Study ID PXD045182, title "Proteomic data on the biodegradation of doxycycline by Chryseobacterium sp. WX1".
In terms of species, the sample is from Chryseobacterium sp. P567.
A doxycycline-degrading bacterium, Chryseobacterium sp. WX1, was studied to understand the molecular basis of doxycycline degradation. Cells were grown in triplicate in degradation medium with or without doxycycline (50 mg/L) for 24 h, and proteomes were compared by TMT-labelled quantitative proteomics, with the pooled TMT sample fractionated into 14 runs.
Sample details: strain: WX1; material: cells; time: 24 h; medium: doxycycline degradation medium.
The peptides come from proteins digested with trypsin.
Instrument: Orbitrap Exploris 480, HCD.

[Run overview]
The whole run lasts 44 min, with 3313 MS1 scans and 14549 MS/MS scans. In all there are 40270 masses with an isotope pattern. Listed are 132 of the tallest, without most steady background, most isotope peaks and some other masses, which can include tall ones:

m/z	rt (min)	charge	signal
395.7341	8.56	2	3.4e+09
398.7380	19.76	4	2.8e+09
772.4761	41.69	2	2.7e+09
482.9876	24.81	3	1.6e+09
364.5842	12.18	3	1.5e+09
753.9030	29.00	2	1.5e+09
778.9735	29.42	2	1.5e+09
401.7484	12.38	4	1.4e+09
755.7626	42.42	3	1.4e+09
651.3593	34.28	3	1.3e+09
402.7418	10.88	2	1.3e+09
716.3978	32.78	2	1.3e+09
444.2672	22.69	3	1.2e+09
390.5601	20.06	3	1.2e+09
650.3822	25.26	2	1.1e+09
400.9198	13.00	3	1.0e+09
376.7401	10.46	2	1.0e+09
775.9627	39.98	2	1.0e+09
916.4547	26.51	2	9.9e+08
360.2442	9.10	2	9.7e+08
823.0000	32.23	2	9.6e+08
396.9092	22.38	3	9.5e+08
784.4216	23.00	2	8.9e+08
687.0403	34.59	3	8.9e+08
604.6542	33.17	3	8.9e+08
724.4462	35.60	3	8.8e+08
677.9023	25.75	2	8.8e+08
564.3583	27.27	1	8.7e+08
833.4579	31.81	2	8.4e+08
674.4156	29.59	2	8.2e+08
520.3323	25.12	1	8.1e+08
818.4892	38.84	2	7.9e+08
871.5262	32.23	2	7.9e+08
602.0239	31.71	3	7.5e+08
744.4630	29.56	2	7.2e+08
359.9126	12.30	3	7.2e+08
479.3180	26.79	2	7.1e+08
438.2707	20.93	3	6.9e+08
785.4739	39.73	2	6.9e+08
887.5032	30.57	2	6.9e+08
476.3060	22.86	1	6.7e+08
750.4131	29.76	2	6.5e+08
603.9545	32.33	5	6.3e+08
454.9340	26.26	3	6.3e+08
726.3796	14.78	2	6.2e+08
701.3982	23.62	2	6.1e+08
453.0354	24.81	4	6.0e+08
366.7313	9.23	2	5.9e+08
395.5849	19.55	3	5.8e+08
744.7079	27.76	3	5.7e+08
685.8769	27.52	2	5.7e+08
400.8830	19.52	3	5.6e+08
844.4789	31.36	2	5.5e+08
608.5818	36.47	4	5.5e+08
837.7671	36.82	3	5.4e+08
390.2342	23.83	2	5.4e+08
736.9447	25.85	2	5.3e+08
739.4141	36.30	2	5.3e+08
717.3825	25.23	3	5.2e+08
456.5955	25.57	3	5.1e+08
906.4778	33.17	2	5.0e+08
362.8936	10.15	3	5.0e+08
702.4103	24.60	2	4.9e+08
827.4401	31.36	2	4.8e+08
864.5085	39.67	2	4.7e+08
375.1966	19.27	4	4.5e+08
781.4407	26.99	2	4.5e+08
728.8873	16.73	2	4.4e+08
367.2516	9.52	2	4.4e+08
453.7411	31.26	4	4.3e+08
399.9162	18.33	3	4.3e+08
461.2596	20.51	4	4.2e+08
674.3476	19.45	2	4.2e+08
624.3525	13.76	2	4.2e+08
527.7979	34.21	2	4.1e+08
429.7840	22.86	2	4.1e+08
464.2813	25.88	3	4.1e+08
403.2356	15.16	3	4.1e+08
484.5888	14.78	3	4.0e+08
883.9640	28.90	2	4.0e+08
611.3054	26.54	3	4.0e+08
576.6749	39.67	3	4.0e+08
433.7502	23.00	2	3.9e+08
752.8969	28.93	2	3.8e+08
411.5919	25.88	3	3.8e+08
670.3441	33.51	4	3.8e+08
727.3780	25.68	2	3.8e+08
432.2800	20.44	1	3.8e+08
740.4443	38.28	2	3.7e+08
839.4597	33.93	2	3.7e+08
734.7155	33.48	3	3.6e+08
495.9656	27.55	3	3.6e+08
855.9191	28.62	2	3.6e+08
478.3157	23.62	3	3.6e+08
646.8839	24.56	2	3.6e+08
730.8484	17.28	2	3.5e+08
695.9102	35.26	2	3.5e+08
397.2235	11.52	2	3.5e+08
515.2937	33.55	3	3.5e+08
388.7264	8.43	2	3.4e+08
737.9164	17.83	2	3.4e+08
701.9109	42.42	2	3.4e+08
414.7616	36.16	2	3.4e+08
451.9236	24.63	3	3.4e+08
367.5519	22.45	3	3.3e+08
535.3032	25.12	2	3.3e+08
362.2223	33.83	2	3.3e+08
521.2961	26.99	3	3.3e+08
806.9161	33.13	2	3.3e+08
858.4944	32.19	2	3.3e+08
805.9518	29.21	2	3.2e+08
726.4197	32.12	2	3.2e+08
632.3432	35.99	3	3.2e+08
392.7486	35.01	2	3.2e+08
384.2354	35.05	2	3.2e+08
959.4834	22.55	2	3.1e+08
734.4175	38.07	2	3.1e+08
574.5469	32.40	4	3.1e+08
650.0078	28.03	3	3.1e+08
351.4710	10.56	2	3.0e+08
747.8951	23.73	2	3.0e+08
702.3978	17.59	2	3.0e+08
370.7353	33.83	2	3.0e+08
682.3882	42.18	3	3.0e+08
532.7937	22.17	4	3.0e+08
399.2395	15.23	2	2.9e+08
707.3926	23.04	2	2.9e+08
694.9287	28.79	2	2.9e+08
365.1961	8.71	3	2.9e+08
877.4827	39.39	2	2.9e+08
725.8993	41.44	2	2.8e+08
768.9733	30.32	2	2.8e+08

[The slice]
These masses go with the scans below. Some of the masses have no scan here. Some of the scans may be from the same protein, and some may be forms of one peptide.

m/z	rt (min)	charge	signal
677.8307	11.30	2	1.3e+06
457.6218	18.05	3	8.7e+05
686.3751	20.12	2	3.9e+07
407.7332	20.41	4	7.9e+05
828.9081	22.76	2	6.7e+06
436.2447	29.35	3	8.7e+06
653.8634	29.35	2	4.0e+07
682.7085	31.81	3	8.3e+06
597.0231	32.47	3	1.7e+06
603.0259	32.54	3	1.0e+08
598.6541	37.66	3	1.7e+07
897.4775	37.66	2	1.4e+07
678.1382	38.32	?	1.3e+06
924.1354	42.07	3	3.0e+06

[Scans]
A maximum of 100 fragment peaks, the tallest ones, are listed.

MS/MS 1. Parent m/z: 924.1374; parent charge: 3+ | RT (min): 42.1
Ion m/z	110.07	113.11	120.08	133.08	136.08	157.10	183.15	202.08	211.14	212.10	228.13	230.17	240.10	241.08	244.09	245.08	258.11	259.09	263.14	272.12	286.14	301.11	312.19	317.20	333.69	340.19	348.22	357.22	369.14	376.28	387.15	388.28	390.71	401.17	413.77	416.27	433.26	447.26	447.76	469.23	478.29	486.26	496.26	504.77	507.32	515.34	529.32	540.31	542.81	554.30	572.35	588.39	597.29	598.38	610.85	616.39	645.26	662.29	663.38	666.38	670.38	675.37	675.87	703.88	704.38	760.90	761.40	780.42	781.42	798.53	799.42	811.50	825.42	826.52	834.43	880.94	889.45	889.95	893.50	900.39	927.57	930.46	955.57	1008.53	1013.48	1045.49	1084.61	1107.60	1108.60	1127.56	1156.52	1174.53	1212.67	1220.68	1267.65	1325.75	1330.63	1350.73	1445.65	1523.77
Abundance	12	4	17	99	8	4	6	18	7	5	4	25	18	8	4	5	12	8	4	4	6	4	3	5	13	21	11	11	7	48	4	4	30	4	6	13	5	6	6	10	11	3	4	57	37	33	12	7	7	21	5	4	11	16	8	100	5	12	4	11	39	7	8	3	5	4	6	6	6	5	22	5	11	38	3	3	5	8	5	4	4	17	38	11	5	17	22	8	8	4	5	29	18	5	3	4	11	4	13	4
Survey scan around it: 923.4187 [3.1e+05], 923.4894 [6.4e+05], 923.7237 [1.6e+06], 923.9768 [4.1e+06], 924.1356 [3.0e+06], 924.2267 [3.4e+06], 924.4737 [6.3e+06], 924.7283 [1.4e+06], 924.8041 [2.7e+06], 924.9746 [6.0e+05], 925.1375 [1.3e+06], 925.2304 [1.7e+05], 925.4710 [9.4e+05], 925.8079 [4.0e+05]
Peptide call: (tmt)-SVVTPLEEQIN(deam)GVEDMEYMK(tmt) [firm, 98%]
Peak assignments: y1 376.28; y2 507.32; y3 670.38; y4 799.42; y5 930.46; y6 1045.49; y7 1174.53; y9 1330.63; y10 1445.65; b1 317.20; b2 416.27; b3 515.34; b4 616.39; b6 826.52; b7 955.57; b8 1084.61; b9 1212.67; b10 1325.75; y4-H2O 781.42; y7-H2O 1156.52; b4-H2O 598.38; a2 388.28; a4 588.39; a6 798.53; a7 927.57; int(GV) 157.10; int(PL-CO) 183.15; int(PL) 211.14; int(EQ-H2O) 240.10; int(EE-H2O) 241.08; int(ED) 245.08; int(EQ) 258.11; int(EE) 259.09; int(N(deam)GV) 272.12; int(IN(deam)G) 286.14; int(TPL) 312.19; int(PLE) 340.19; int(EEQ-H2O) 369.14; int(EEQ) 387.15; int(N(deam)GVE) 401.17; int(PLEE) 469.23; int(PLEEQ) 597.29; Imm-Y 136.08; whole tag 230.17

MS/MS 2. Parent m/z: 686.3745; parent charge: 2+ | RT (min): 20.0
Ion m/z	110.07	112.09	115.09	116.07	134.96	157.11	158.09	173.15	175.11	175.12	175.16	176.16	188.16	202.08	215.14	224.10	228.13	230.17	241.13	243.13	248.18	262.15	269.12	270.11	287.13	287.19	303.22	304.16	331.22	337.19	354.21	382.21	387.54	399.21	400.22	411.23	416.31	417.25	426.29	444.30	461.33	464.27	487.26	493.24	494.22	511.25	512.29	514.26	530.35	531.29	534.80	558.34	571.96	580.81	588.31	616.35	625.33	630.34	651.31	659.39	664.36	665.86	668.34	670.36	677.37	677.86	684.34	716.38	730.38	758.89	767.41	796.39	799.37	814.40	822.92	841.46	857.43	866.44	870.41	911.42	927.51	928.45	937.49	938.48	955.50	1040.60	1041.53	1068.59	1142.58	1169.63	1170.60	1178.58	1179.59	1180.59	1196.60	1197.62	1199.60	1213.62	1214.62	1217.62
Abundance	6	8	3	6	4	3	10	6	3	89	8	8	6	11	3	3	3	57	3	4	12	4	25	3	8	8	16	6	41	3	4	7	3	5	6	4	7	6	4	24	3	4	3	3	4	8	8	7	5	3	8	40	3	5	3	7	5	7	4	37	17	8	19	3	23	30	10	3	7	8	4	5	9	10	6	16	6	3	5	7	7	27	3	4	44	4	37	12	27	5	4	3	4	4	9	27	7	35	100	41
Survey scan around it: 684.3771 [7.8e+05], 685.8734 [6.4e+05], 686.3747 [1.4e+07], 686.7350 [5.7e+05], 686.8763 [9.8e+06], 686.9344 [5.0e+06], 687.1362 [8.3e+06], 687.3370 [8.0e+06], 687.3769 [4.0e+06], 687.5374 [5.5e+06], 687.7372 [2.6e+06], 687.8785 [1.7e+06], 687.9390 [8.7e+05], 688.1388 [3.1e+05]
Peptide call: (tmt)-TLNEPGNLER [firm, 99%]
Peak assignments: y1 175.12; y2 304.16; y3 417.25; y4 531.29; y5 588.31; y7 814.40; y8 928.45; y9 1041.53; b1 331.22; b2 444.30; b3 558.34; b6 841.46; b7 955.50; b8 1068.59; y1-H2O 157.11; y1-NH3 158.09; y2-NH3 287.13; y3-NH3 400.22; y4-NH3 514.26; y6-NH3 668.34; y7-H2O 796.39; y8-NH3 911.42; b2-H2O 426.29; b4-NH3 670.36; b5-NH3 767.41; b7-H2O 937.49; b7-NH3 938.48; a1 303.22; a2 416.31; a3 530.35; a7 927.51; precursor-H2O++ 677.37; precursor-NH3++ 677.86; int(LE-CO) 215.14; int(LN) 228.13; int(LE) 243.13; int(PGN) 269.12; int(PGNL) 382.21; int(PGNLE) 511.25; Imm-R-NH3 112.09; whole tag 230.17

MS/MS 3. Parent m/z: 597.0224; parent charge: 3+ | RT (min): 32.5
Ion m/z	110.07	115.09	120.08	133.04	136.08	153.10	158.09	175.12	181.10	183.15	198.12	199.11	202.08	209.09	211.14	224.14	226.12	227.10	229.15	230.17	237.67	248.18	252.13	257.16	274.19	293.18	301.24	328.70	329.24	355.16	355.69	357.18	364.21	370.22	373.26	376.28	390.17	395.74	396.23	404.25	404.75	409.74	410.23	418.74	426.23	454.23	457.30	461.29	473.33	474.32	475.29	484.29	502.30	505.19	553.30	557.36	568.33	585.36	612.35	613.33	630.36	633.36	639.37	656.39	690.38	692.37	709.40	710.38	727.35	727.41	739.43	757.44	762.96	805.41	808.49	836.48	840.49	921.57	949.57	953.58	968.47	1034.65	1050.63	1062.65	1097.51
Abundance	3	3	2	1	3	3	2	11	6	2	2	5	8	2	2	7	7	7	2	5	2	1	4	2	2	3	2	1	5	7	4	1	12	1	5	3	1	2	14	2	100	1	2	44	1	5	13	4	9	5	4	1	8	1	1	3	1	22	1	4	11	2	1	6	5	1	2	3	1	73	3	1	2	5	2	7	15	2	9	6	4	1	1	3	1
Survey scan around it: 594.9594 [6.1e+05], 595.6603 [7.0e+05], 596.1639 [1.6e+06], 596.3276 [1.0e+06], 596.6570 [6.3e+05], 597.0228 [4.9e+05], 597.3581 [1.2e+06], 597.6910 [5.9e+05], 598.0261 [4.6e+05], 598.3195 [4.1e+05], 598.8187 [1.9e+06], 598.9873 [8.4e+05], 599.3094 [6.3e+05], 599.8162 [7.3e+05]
Peptide call: (tmt)-VQQAT(-h2o)PILPQEVVR [good, 90%]
Peak assignments: y1 175.12; y2 274.19; y3 373.26; y4 502.30; y5 630.36; y6 727.41; y6++ 364.21; y7 840.49; y8 953.58; y9 1050.63; b1 329.24; b2 457.30; b3 585.36; b4 656.39; b5 739.43; b6 836.48; b7 949.57; b8 1062.65; y1-NH3 158.09; y2-NH3 257.16; y4-H2O 484.29; y5-H2O 612.35; y5-NH3 613.33; y6-H2O 709.40; y6-NH3 710.38; y6-NH3++ 355.69; b3-NH3 568.33; b4-NH3 639.37; a1 301.24; a3 557.36; a6 808.49; a7 921.57; a8 1034.65; int(T(-h2o)P-CO) 153.10; int(T(-h2o)P) 181.10; int(PI-CO) 183.15; int(PQ-CO) 198.12; int(PI) 211.14; int(PQ) 226.12; int(AT(-h2o)P) 252.13; int(PQE) 355.16; int(QEV) 357.18; int(PQEV) 454.23; int(PQEVV) 553.30; whole tag 230.17

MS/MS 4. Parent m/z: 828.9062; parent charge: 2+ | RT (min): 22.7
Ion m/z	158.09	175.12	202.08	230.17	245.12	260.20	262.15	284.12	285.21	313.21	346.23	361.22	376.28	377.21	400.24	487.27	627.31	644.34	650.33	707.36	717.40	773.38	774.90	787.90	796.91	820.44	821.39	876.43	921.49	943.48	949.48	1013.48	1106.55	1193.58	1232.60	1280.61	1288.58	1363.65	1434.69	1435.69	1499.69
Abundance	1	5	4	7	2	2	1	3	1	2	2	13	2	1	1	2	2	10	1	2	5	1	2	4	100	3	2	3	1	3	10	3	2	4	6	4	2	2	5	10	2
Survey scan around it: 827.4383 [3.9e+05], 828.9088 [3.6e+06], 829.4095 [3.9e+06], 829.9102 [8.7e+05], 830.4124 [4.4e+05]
Peptide call: (tmt)-M(ox)SSYGLEPADVSR [firm, 99%]
Peak assignments: y1 175.12; y2 262.15; y3 361.22; y6 644.34; y7 773.38; y9 943.48; y10 1106.55; y11 1193.58; y12 1280.61; b1 377.21; b7 1013.48; y1-NH3 158.09; y2-NH3 245.12; y6-NH3 627.31; b2-CH4SO 400.24; b3-CH4SO 487.27; b5-CH4SO 707.36; b6-CH4SO 820.44; b7-CH4SO 949.48; b10-CH4SO 1232.60; precursor-CH4SO++ 796.91; int(PAD) 284.12; whole tag 230.17

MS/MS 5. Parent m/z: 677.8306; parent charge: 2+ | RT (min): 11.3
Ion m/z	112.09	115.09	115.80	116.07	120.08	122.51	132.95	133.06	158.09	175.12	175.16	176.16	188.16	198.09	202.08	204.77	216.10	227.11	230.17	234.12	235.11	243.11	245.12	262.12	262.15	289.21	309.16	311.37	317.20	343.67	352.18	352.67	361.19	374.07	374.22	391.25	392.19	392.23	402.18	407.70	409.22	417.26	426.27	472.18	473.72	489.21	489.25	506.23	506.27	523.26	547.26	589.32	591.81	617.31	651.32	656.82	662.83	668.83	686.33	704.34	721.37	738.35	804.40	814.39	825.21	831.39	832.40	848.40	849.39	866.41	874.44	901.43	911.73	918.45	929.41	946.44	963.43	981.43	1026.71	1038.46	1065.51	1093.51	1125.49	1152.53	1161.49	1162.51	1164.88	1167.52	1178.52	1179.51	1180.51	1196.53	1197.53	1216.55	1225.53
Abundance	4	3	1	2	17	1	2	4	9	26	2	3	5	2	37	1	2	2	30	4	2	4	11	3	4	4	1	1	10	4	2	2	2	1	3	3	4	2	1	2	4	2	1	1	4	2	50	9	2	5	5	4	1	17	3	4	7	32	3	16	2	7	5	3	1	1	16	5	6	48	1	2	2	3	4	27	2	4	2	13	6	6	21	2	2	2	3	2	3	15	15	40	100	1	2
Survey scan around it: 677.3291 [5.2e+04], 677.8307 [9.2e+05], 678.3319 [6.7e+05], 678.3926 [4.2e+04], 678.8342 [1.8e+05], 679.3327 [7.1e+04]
Peptide call: (tmt)-SGDQSQNFSR [firm, 99%]
Peak assignments: y1 175.12; y2 262.15; y3 409.22; y4 523.26; y5 651.32; y6 738.35; y7 866.41; y8 981.43; y9 1038.46; b1 317.20; b2 374.22; b3 489.25; b4 617.31; b5 704.34; b6 832.40; b7 946.44; b8 1093.51; y1-NH3 158.09; y2-NH3 245.12; y3-NH3 392.19; y4-NH3 506.23; y7-H2O 848.40; y7-NH3 849.39; y8-H2O 963.43; b5-H2O 686.33; b6-H2O 814.39; b7-NH3 929.41; a1 289.21; a4 589.32; a6 804.40; a7 918.45; a8 1065.51; precursor-H2O++ 668.83; int(QS-H2O) 198.09; int(QS) 216.10; int(NF-CO) 234.12; int(FS) 235.11; int(QN) 243.11; int(NF) 262.12; Imm-R-NH3 112.09; Imm-F 120.08; whole tag 230.17

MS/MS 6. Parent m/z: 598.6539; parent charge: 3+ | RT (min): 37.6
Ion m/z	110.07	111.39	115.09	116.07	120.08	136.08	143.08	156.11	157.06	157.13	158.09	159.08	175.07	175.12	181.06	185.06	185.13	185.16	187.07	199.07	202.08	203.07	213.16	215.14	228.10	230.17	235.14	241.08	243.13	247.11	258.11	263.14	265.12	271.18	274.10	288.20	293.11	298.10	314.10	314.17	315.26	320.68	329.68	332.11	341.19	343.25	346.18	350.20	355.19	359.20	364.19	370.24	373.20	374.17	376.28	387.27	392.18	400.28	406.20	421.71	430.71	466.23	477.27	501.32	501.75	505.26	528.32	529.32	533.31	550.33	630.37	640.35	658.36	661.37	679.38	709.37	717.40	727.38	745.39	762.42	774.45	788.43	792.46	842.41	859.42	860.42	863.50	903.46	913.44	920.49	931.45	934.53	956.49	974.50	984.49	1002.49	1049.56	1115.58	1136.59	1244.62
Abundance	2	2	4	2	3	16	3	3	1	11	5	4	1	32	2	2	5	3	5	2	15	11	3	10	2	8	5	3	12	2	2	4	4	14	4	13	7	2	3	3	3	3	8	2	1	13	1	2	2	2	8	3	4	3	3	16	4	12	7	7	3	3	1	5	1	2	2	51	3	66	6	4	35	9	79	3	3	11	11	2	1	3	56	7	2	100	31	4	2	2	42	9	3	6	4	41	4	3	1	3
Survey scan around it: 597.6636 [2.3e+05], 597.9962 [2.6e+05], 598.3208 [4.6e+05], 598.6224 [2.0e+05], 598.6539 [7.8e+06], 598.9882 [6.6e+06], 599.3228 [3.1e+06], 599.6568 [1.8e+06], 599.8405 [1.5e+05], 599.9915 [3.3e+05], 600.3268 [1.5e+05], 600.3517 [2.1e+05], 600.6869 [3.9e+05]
Peptide call: (tmt)-LGEESDAALEYVIR [firm, 99%]
Peak assignments: y1 175.12; y2 288.20; y3 387.27; y4 550.33; y5 679.38; y6 792.46; y7 863.50; y8 934.53; y9 1049.56; y10 1136.59; b1 343.25; b2 400.28; b3 529.32; b4 658.36; b5 745.39; b6 860.42; b7 931.45; b8 1002.49; b9 1115.58; b10 1244.62; y1-NH3 158.09; y2-NH3 271.18; y3-NH3 370.24; y4-NH3 533.31; y5-H2O 661.37; y6-H2O 774.45; b4-H2O 640.35; b5-H2O 727.38; b6-H2O 842.41; b7-H2O 913.44; b8-H2O 984.49; a1 315.26; a3 501.32; a4 630.37; a5 717.40; a7 903.46; a8 974.50; int(AA-CO) 115.09; int(AA) 143.08; int(AL-CO) 157.13; int(GE-CO) 159.08; int(SD-CO) 175.07; int(SD-H2O) 185.06; int(AL) 185.13; int(VI-CO) 185.16; int(GE) 187.07; int(SD) 203.07; int(VI) 213.16; int(LE-CO) 215.14; int(YV-CO) 235.14; int(LE) 243.13; int(DAA) 258.11; int(YV) 263.14; int(EY-CO) 265.12; int(SDA) 274.10; int(EY) 293.11; int(ESD-H2O) 314.10; int(ALE) 314.17; int(ESD) 332.11; int(EYV-H2O) 374.17; int(EYV) 392.18; int(LEY) 406.20; int(LEYV) 505.26; Imm-Y 136.08; whole tag 230.17

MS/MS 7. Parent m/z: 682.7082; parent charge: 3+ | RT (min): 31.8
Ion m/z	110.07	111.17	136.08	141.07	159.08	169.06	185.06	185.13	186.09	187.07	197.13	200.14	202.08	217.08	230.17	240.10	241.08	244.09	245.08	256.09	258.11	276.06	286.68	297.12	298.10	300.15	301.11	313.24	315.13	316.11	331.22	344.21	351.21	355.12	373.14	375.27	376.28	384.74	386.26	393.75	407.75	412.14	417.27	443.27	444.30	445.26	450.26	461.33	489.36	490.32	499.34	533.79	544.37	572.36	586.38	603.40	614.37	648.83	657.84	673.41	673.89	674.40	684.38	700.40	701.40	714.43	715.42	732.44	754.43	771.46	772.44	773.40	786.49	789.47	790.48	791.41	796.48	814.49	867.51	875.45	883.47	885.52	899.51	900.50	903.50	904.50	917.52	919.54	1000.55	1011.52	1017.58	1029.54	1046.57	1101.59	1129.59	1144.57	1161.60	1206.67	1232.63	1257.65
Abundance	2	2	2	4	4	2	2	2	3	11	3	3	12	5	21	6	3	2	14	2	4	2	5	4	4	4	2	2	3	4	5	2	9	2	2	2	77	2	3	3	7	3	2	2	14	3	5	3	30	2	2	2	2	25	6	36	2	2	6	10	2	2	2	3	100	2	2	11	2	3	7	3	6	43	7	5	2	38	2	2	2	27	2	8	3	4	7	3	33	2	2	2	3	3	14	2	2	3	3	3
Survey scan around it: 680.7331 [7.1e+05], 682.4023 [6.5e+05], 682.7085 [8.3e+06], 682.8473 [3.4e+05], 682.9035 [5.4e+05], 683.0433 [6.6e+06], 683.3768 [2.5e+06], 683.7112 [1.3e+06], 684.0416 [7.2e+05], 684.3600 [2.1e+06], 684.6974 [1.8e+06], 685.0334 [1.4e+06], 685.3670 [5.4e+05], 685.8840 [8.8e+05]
Peptide call: (tmt)-TLQEIADEQGENIK(tmt) [firm, 99%]
Peak assignments: y1 376.28; y2 489.36; y3 603.40; y4 732.44; y5 789.47; y6 917.52; y7 1046.57; y8 1161.60; y9 1232.63; b1 331.22; b2 444.30; b3 572.36; b4 701.40; b5 814.49; b6 885.52; b7 1000.55; b8 1129.59; b9 1257.65; y3-NH3 586.38; y4-H2O 714.43; y4-NH3 715.42; y5-H2O 771.46; y5-NH3 772.44; y6-H2O 899.51; y6-NH3 900.50; y6-H2O++ 450.26; y7-NH3 1029.54; y8-NH3 1144.57; b4-NH3 684.38; b5-H2O 796.48; b6-H2O 867.51; a3 544.37; a4 673.41; a5 786.49; a8 1101.59; int(AD-CO) 159.08; int(IA) 185.13; int(QG) 186.09; int(AD) 187.07; int(DE-CO) 217.08; int(QE-H2O) 240.10; int(EN) 244.09; int(DE) 245.08; int(QE) 258.11; int(EQG-H2O) 297.12; int(ADE-H2O) 298.10; int(IAD) 300.15; int(GEN) 301.11; int(EQG) 315.13; int(ADE) 316.11; int(DEQ-H2O) 355.12; int(DEQ) 373.14; whole tag 230.17

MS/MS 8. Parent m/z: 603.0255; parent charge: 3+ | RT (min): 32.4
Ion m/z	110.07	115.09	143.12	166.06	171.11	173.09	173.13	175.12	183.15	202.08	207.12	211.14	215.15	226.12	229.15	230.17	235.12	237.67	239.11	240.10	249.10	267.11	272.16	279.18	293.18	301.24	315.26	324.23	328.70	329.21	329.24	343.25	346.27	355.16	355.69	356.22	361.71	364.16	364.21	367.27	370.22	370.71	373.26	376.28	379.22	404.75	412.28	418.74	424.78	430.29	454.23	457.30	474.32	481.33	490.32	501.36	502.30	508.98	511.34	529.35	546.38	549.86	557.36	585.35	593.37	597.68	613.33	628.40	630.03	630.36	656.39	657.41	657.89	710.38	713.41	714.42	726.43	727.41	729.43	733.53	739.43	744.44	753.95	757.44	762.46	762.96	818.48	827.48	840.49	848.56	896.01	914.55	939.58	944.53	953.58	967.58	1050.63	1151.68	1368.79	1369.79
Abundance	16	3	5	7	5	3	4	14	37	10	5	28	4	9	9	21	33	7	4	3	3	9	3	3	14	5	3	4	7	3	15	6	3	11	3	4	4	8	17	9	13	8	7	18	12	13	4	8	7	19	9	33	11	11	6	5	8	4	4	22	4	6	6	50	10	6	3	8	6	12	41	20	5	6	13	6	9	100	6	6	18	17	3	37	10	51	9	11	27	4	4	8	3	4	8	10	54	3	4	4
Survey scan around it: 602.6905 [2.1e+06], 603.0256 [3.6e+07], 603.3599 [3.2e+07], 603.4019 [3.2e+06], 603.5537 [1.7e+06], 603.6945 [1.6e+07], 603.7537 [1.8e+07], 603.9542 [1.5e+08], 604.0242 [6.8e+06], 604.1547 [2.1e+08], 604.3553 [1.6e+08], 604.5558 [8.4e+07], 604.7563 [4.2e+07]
Relative to scan 3, the neutral mass is about 18.01 Da heavier. The peaks in common include that scan's y3, y4, y5, y6, y6++, y7, y8 and y9. Moved by the same mass: that scan's b5 to 757.44, b7 to 967.58.
Peptide call: (tmt)-VQQATPILPQEVVR [firm, 99%]
Peak assignments: y1 175.12; y3 373.26; y4 502.30; y5 630.36; y6 727.41; y6++ 364.21; y7 840.49; y8 953.58; y9 1050.63; y10 1151.68; b1 329.24; b2 457.30; b3 585.35; b4 656.39; b5 757.44; b7 967.58; y5-NH3 613.33; y6-NH3 710.38; y6-NH3++ 355.69; b5-H2O 739.43; a1 301.24; a3 557.36; a4 628.40; a7 939.58; int(PIL) 324.23; int(PQE) 355.16; int(PQEV) 454.23; whole tag 230.17
Probable co-eluting peptide: (tmt)-ISVQSIGLTPHEPLESHIDK(tmt)K(tmt) (5+, m/z 603.95): y1 376.28; b2 430.29; b3 529.35; y2 733.53; b5 744.44; y3 848.56; b7 914.55

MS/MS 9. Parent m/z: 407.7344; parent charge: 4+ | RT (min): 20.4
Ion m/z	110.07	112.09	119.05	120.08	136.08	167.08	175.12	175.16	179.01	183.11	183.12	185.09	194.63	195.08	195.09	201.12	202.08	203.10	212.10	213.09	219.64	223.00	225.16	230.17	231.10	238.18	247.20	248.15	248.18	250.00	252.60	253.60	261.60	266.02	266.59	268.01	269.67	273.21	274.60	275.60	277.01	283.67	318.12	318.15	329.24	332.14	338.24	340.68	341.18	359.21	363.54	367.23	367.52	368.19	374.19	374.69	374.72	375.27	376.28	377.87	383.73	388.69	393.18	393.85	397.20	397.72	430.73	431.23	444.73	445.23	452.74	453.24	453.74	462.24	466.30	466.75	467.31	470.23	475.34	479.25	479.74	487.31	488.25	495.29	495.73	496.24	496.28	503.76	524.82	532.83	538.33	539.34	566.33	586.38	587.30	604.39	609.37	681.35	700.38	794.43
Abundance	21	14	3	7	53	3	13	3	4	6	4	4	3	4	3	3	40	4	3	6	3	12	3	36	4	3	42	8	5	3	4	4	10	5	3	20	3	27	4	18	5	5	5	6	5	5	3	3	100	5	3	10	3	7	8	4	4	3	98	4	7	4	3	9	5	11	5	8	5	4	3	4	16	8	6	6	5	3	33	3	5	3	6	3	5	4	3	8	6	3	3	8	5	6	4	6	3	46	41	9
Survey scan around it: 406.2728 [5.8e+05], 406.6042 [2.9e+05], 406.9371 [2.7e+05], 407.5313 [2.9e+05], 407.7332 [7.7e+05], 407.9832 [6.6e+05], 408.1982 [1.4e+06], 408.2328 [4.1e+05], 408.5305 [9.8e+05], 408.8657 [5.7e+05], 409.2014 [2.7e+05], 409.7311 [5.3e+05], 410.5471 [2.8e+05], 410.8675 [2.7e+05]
Peptide call: (tmt)-HAGADLETEVK(tmt) [good, 90%]
Peak assignments: y1 376.28; y2 475.34; y2++ 238.18; y3 604.39; b1 367.23; b2++ 219.64; b3 495.29; b3++ 248.15; b4 566.33; b4++ 283.67; b5 681.35; b5++ 341.18; b6 794.43; b6++ 397.72; b7++ 462.24; y3-H2O 586.38; b7-H2O++ 453.24; b8-H2O++ 503.76; a4 538.33; Imm-H 110.07; whole tag 230.17

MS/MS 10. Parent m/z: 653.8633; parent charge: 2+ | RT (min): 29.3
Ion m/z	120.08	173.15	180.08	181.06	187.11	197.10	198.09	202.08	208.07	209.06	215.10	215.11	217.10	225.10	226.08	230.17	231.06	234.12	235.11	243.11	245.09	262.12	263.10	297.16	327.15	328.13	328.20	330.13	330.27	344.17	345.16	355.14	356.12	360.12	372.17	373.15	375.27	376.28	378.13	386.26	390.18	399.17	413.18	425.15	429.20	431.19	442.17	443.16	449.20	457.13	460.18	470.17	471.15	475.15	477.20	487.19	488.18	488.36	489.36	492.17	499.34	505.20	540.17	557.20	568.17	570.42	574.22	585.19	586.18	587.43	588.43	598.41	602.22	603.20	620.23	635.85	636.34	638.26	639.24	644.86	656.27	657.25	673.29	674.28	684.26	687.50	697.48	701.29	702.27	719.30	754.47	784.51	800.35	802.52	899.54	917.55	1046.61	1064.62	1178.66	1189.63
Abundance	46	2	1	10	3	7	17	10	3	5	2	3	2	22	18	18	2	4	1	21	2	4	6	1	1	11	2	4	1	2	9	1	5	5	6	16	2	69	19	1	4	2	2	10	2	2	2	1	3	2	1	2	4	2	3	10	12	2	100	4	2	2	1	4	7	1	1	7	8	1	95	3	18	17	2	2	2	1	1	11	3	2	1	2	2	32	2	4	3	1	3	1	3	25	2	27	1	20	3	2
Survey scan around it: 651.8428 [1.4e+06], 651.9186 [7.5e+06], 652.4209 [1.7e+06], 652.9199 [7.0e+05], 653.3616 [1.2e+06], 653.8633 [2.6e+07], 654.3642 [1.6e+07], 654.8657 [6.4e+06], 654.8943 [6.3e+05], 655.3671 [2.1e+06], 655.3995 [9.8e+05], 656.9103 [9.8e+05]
Peptide call: QNFDDVVLK(tmt) [firm, 99%]
Peak assignments: y1 376.28; y2 489.36; y3 588.43; y4 687.50; y5 802.52; y6 917.55; y7 1064.62; y8 1178.66; b2 243.11; b3 390.18; b4 505.20; b5 620.23; b6 719.30; y3-H2O 570.42; y5-H2O 784.51; y6-H2O 899.54; y7-H2O 1046.61; b2-H2O 225.10; b2-NH3 226.08; b3-H2O 372.17; b3-NH3 373.15; b4-H2O 487.19; b4-NH3 488.18; b5-H2O 602.22; b5-NH3 603.20; b6-H2O 701.29; b6-NH3 702.27; b7-H2O 800.35; a2 215.11; precursor-H2O++ 644.86; int(DV-CO) 187.11; int(DV) 215.10; int(DD) 231.06; int(NF-CO) 234.12; int(FD-CO) 235.11; int(NF) 262.12; int(FD) 263.10; int(DDV) 330.13; int(FDD) 378.13; int(DDVV) 429.20; int(FDDV) 477.20; int(NFDD) 492.17; Imm-F 120.08; whole tag 230.17

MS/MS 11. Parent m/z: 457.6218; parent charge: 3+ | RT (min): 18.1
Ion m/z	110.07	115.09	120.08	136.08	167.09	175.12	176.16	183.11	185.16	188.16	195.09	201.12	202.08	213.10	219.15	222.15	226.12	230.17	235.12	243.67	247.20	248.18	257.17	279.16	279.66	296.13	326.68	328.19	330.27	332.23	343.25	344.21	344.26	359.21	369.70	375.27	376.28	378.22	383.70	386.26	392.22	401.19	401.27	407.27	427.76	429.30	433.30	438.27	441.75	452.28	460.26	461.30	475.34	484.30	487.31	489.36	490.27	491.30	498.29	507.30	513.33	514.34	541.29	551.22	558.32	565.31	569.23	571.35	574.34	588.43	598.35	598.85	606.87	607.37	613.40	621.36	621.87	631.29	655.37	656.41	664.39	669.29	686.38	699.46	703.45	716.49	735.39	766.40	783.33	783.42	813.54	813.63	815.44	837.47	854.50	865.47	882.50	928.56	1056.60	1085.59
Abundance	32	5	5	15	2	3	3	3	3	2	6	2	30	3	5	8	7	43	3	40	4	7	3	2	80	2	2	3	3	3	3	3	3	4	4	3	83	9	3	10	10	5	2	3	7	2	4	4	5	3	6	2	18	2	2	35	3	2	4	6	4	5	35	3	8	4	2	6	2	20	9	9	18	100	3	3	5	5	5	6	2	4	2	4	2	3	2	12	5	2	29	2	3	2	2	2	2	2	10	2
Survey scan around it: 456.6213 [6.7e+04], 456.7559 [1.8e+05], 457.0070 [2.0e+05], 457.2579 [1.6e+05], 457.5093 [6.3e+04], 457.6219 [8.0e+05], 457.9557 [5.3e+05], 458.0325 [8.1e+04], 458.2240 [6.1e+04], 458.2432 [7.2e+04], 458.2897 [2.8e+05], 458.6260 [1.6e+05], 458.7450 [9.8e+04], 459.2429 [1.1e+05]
Peptide call: (tmt)-GRDPQVLK(tmt) [firm, 99%]
Peak assignments: y1 376.28; y2 489.36; y3 588.43; y4 716.49; y5 813.54; y5++ 407.27; y6 928.56; b2++ 222.15; b3 558.32; b3++ 279.66; b4 655.37; b4++ 328.19; b5 783.42; b5++ 392.22; b6 882.50; b6++ 441.75; b7++ 498.29; y4-NH3 699.46; b3-NH3 541.29; b5-NH3 766.40; b5-NH3++ 383.70; b6-NH3 865.47; a6 854.50; whole tag 230.17

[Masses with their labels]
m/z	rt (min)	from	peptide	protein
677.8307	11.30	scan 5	(tmt)-SGDQSQNFSR	Efflux RND transporter permease subunit (A0A411DRR7)
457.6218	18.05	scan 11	(tmt)-GRDPQVLK(tmt)	Efflux RND transporter permease subunit (A0A411DRR7)
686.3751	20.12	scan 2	(tmt)-TLNEPGNLER	DUF3857 domain-containing protein (A0A411DK98)
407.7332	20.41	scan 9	(tmt)-HAGADLETEVK(tmt)	pyrG
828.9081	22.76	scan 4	(tmt)-M(ox)SSYGLEPADVSR	Efflux RND transporter permease subunit (A0A411DRR7)
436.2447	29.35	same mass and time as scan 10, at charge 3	QNFDDVVLK(tmt)	pyrG
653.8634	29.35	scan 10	QNFDDVVLK(tmt)	pyrG
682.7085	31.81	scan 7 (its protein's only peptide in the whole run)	(tmt)-TLQEIADEQGENIK(tmt)	RNA polymerase subunit sigma-24 (A0A0N0IXW9) (rests on one peptide)
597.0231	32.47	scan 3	(tmt)-VQQAT(-h2o)PILPQEVVR	Efflux RND transporter permease subunit (A0A411DRR7)
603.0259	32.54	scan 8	(tmt)-VQQATPILPQEVVR	Efflux RND transporter permease subunit (A0A411DRR7)
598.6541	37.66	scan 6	(tmt)-LGEESDAALEYVIR	Efflux RND transporter permease subunit (A0A411DRR7)
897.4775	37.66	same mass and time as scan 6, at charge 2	(tmt)-LGEESDAALEYVIR	Efflux RND transporter permease subunit (A0A411DRR7)
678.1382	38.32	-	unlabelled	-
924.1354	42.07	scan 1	(tmt)-SVVTPLEEQIN(deam)GVEDMEYMK(tmt)	Efflux RND transporter permease subunit (A0A411DRR7)

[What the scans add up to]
- Scans 1, 3, 4, 5, 6, 8 and 11: 6 peptides of Efflux RND transporter permease subunit (EU348_18560, A0A411DRR7, Chryseobacterium indologenes). These scans cover residues 60-79, 111-124, 195-207, 221-234, 689-696 and 754-763 of its 1052 residues.
- Scans 9 and 10: 2 peptides of CTP synthase (pyrG, A0A411DKD5, Chryseobacterium indologenes). These scans cover residues 258-266 and 319-329 of its 535 residues.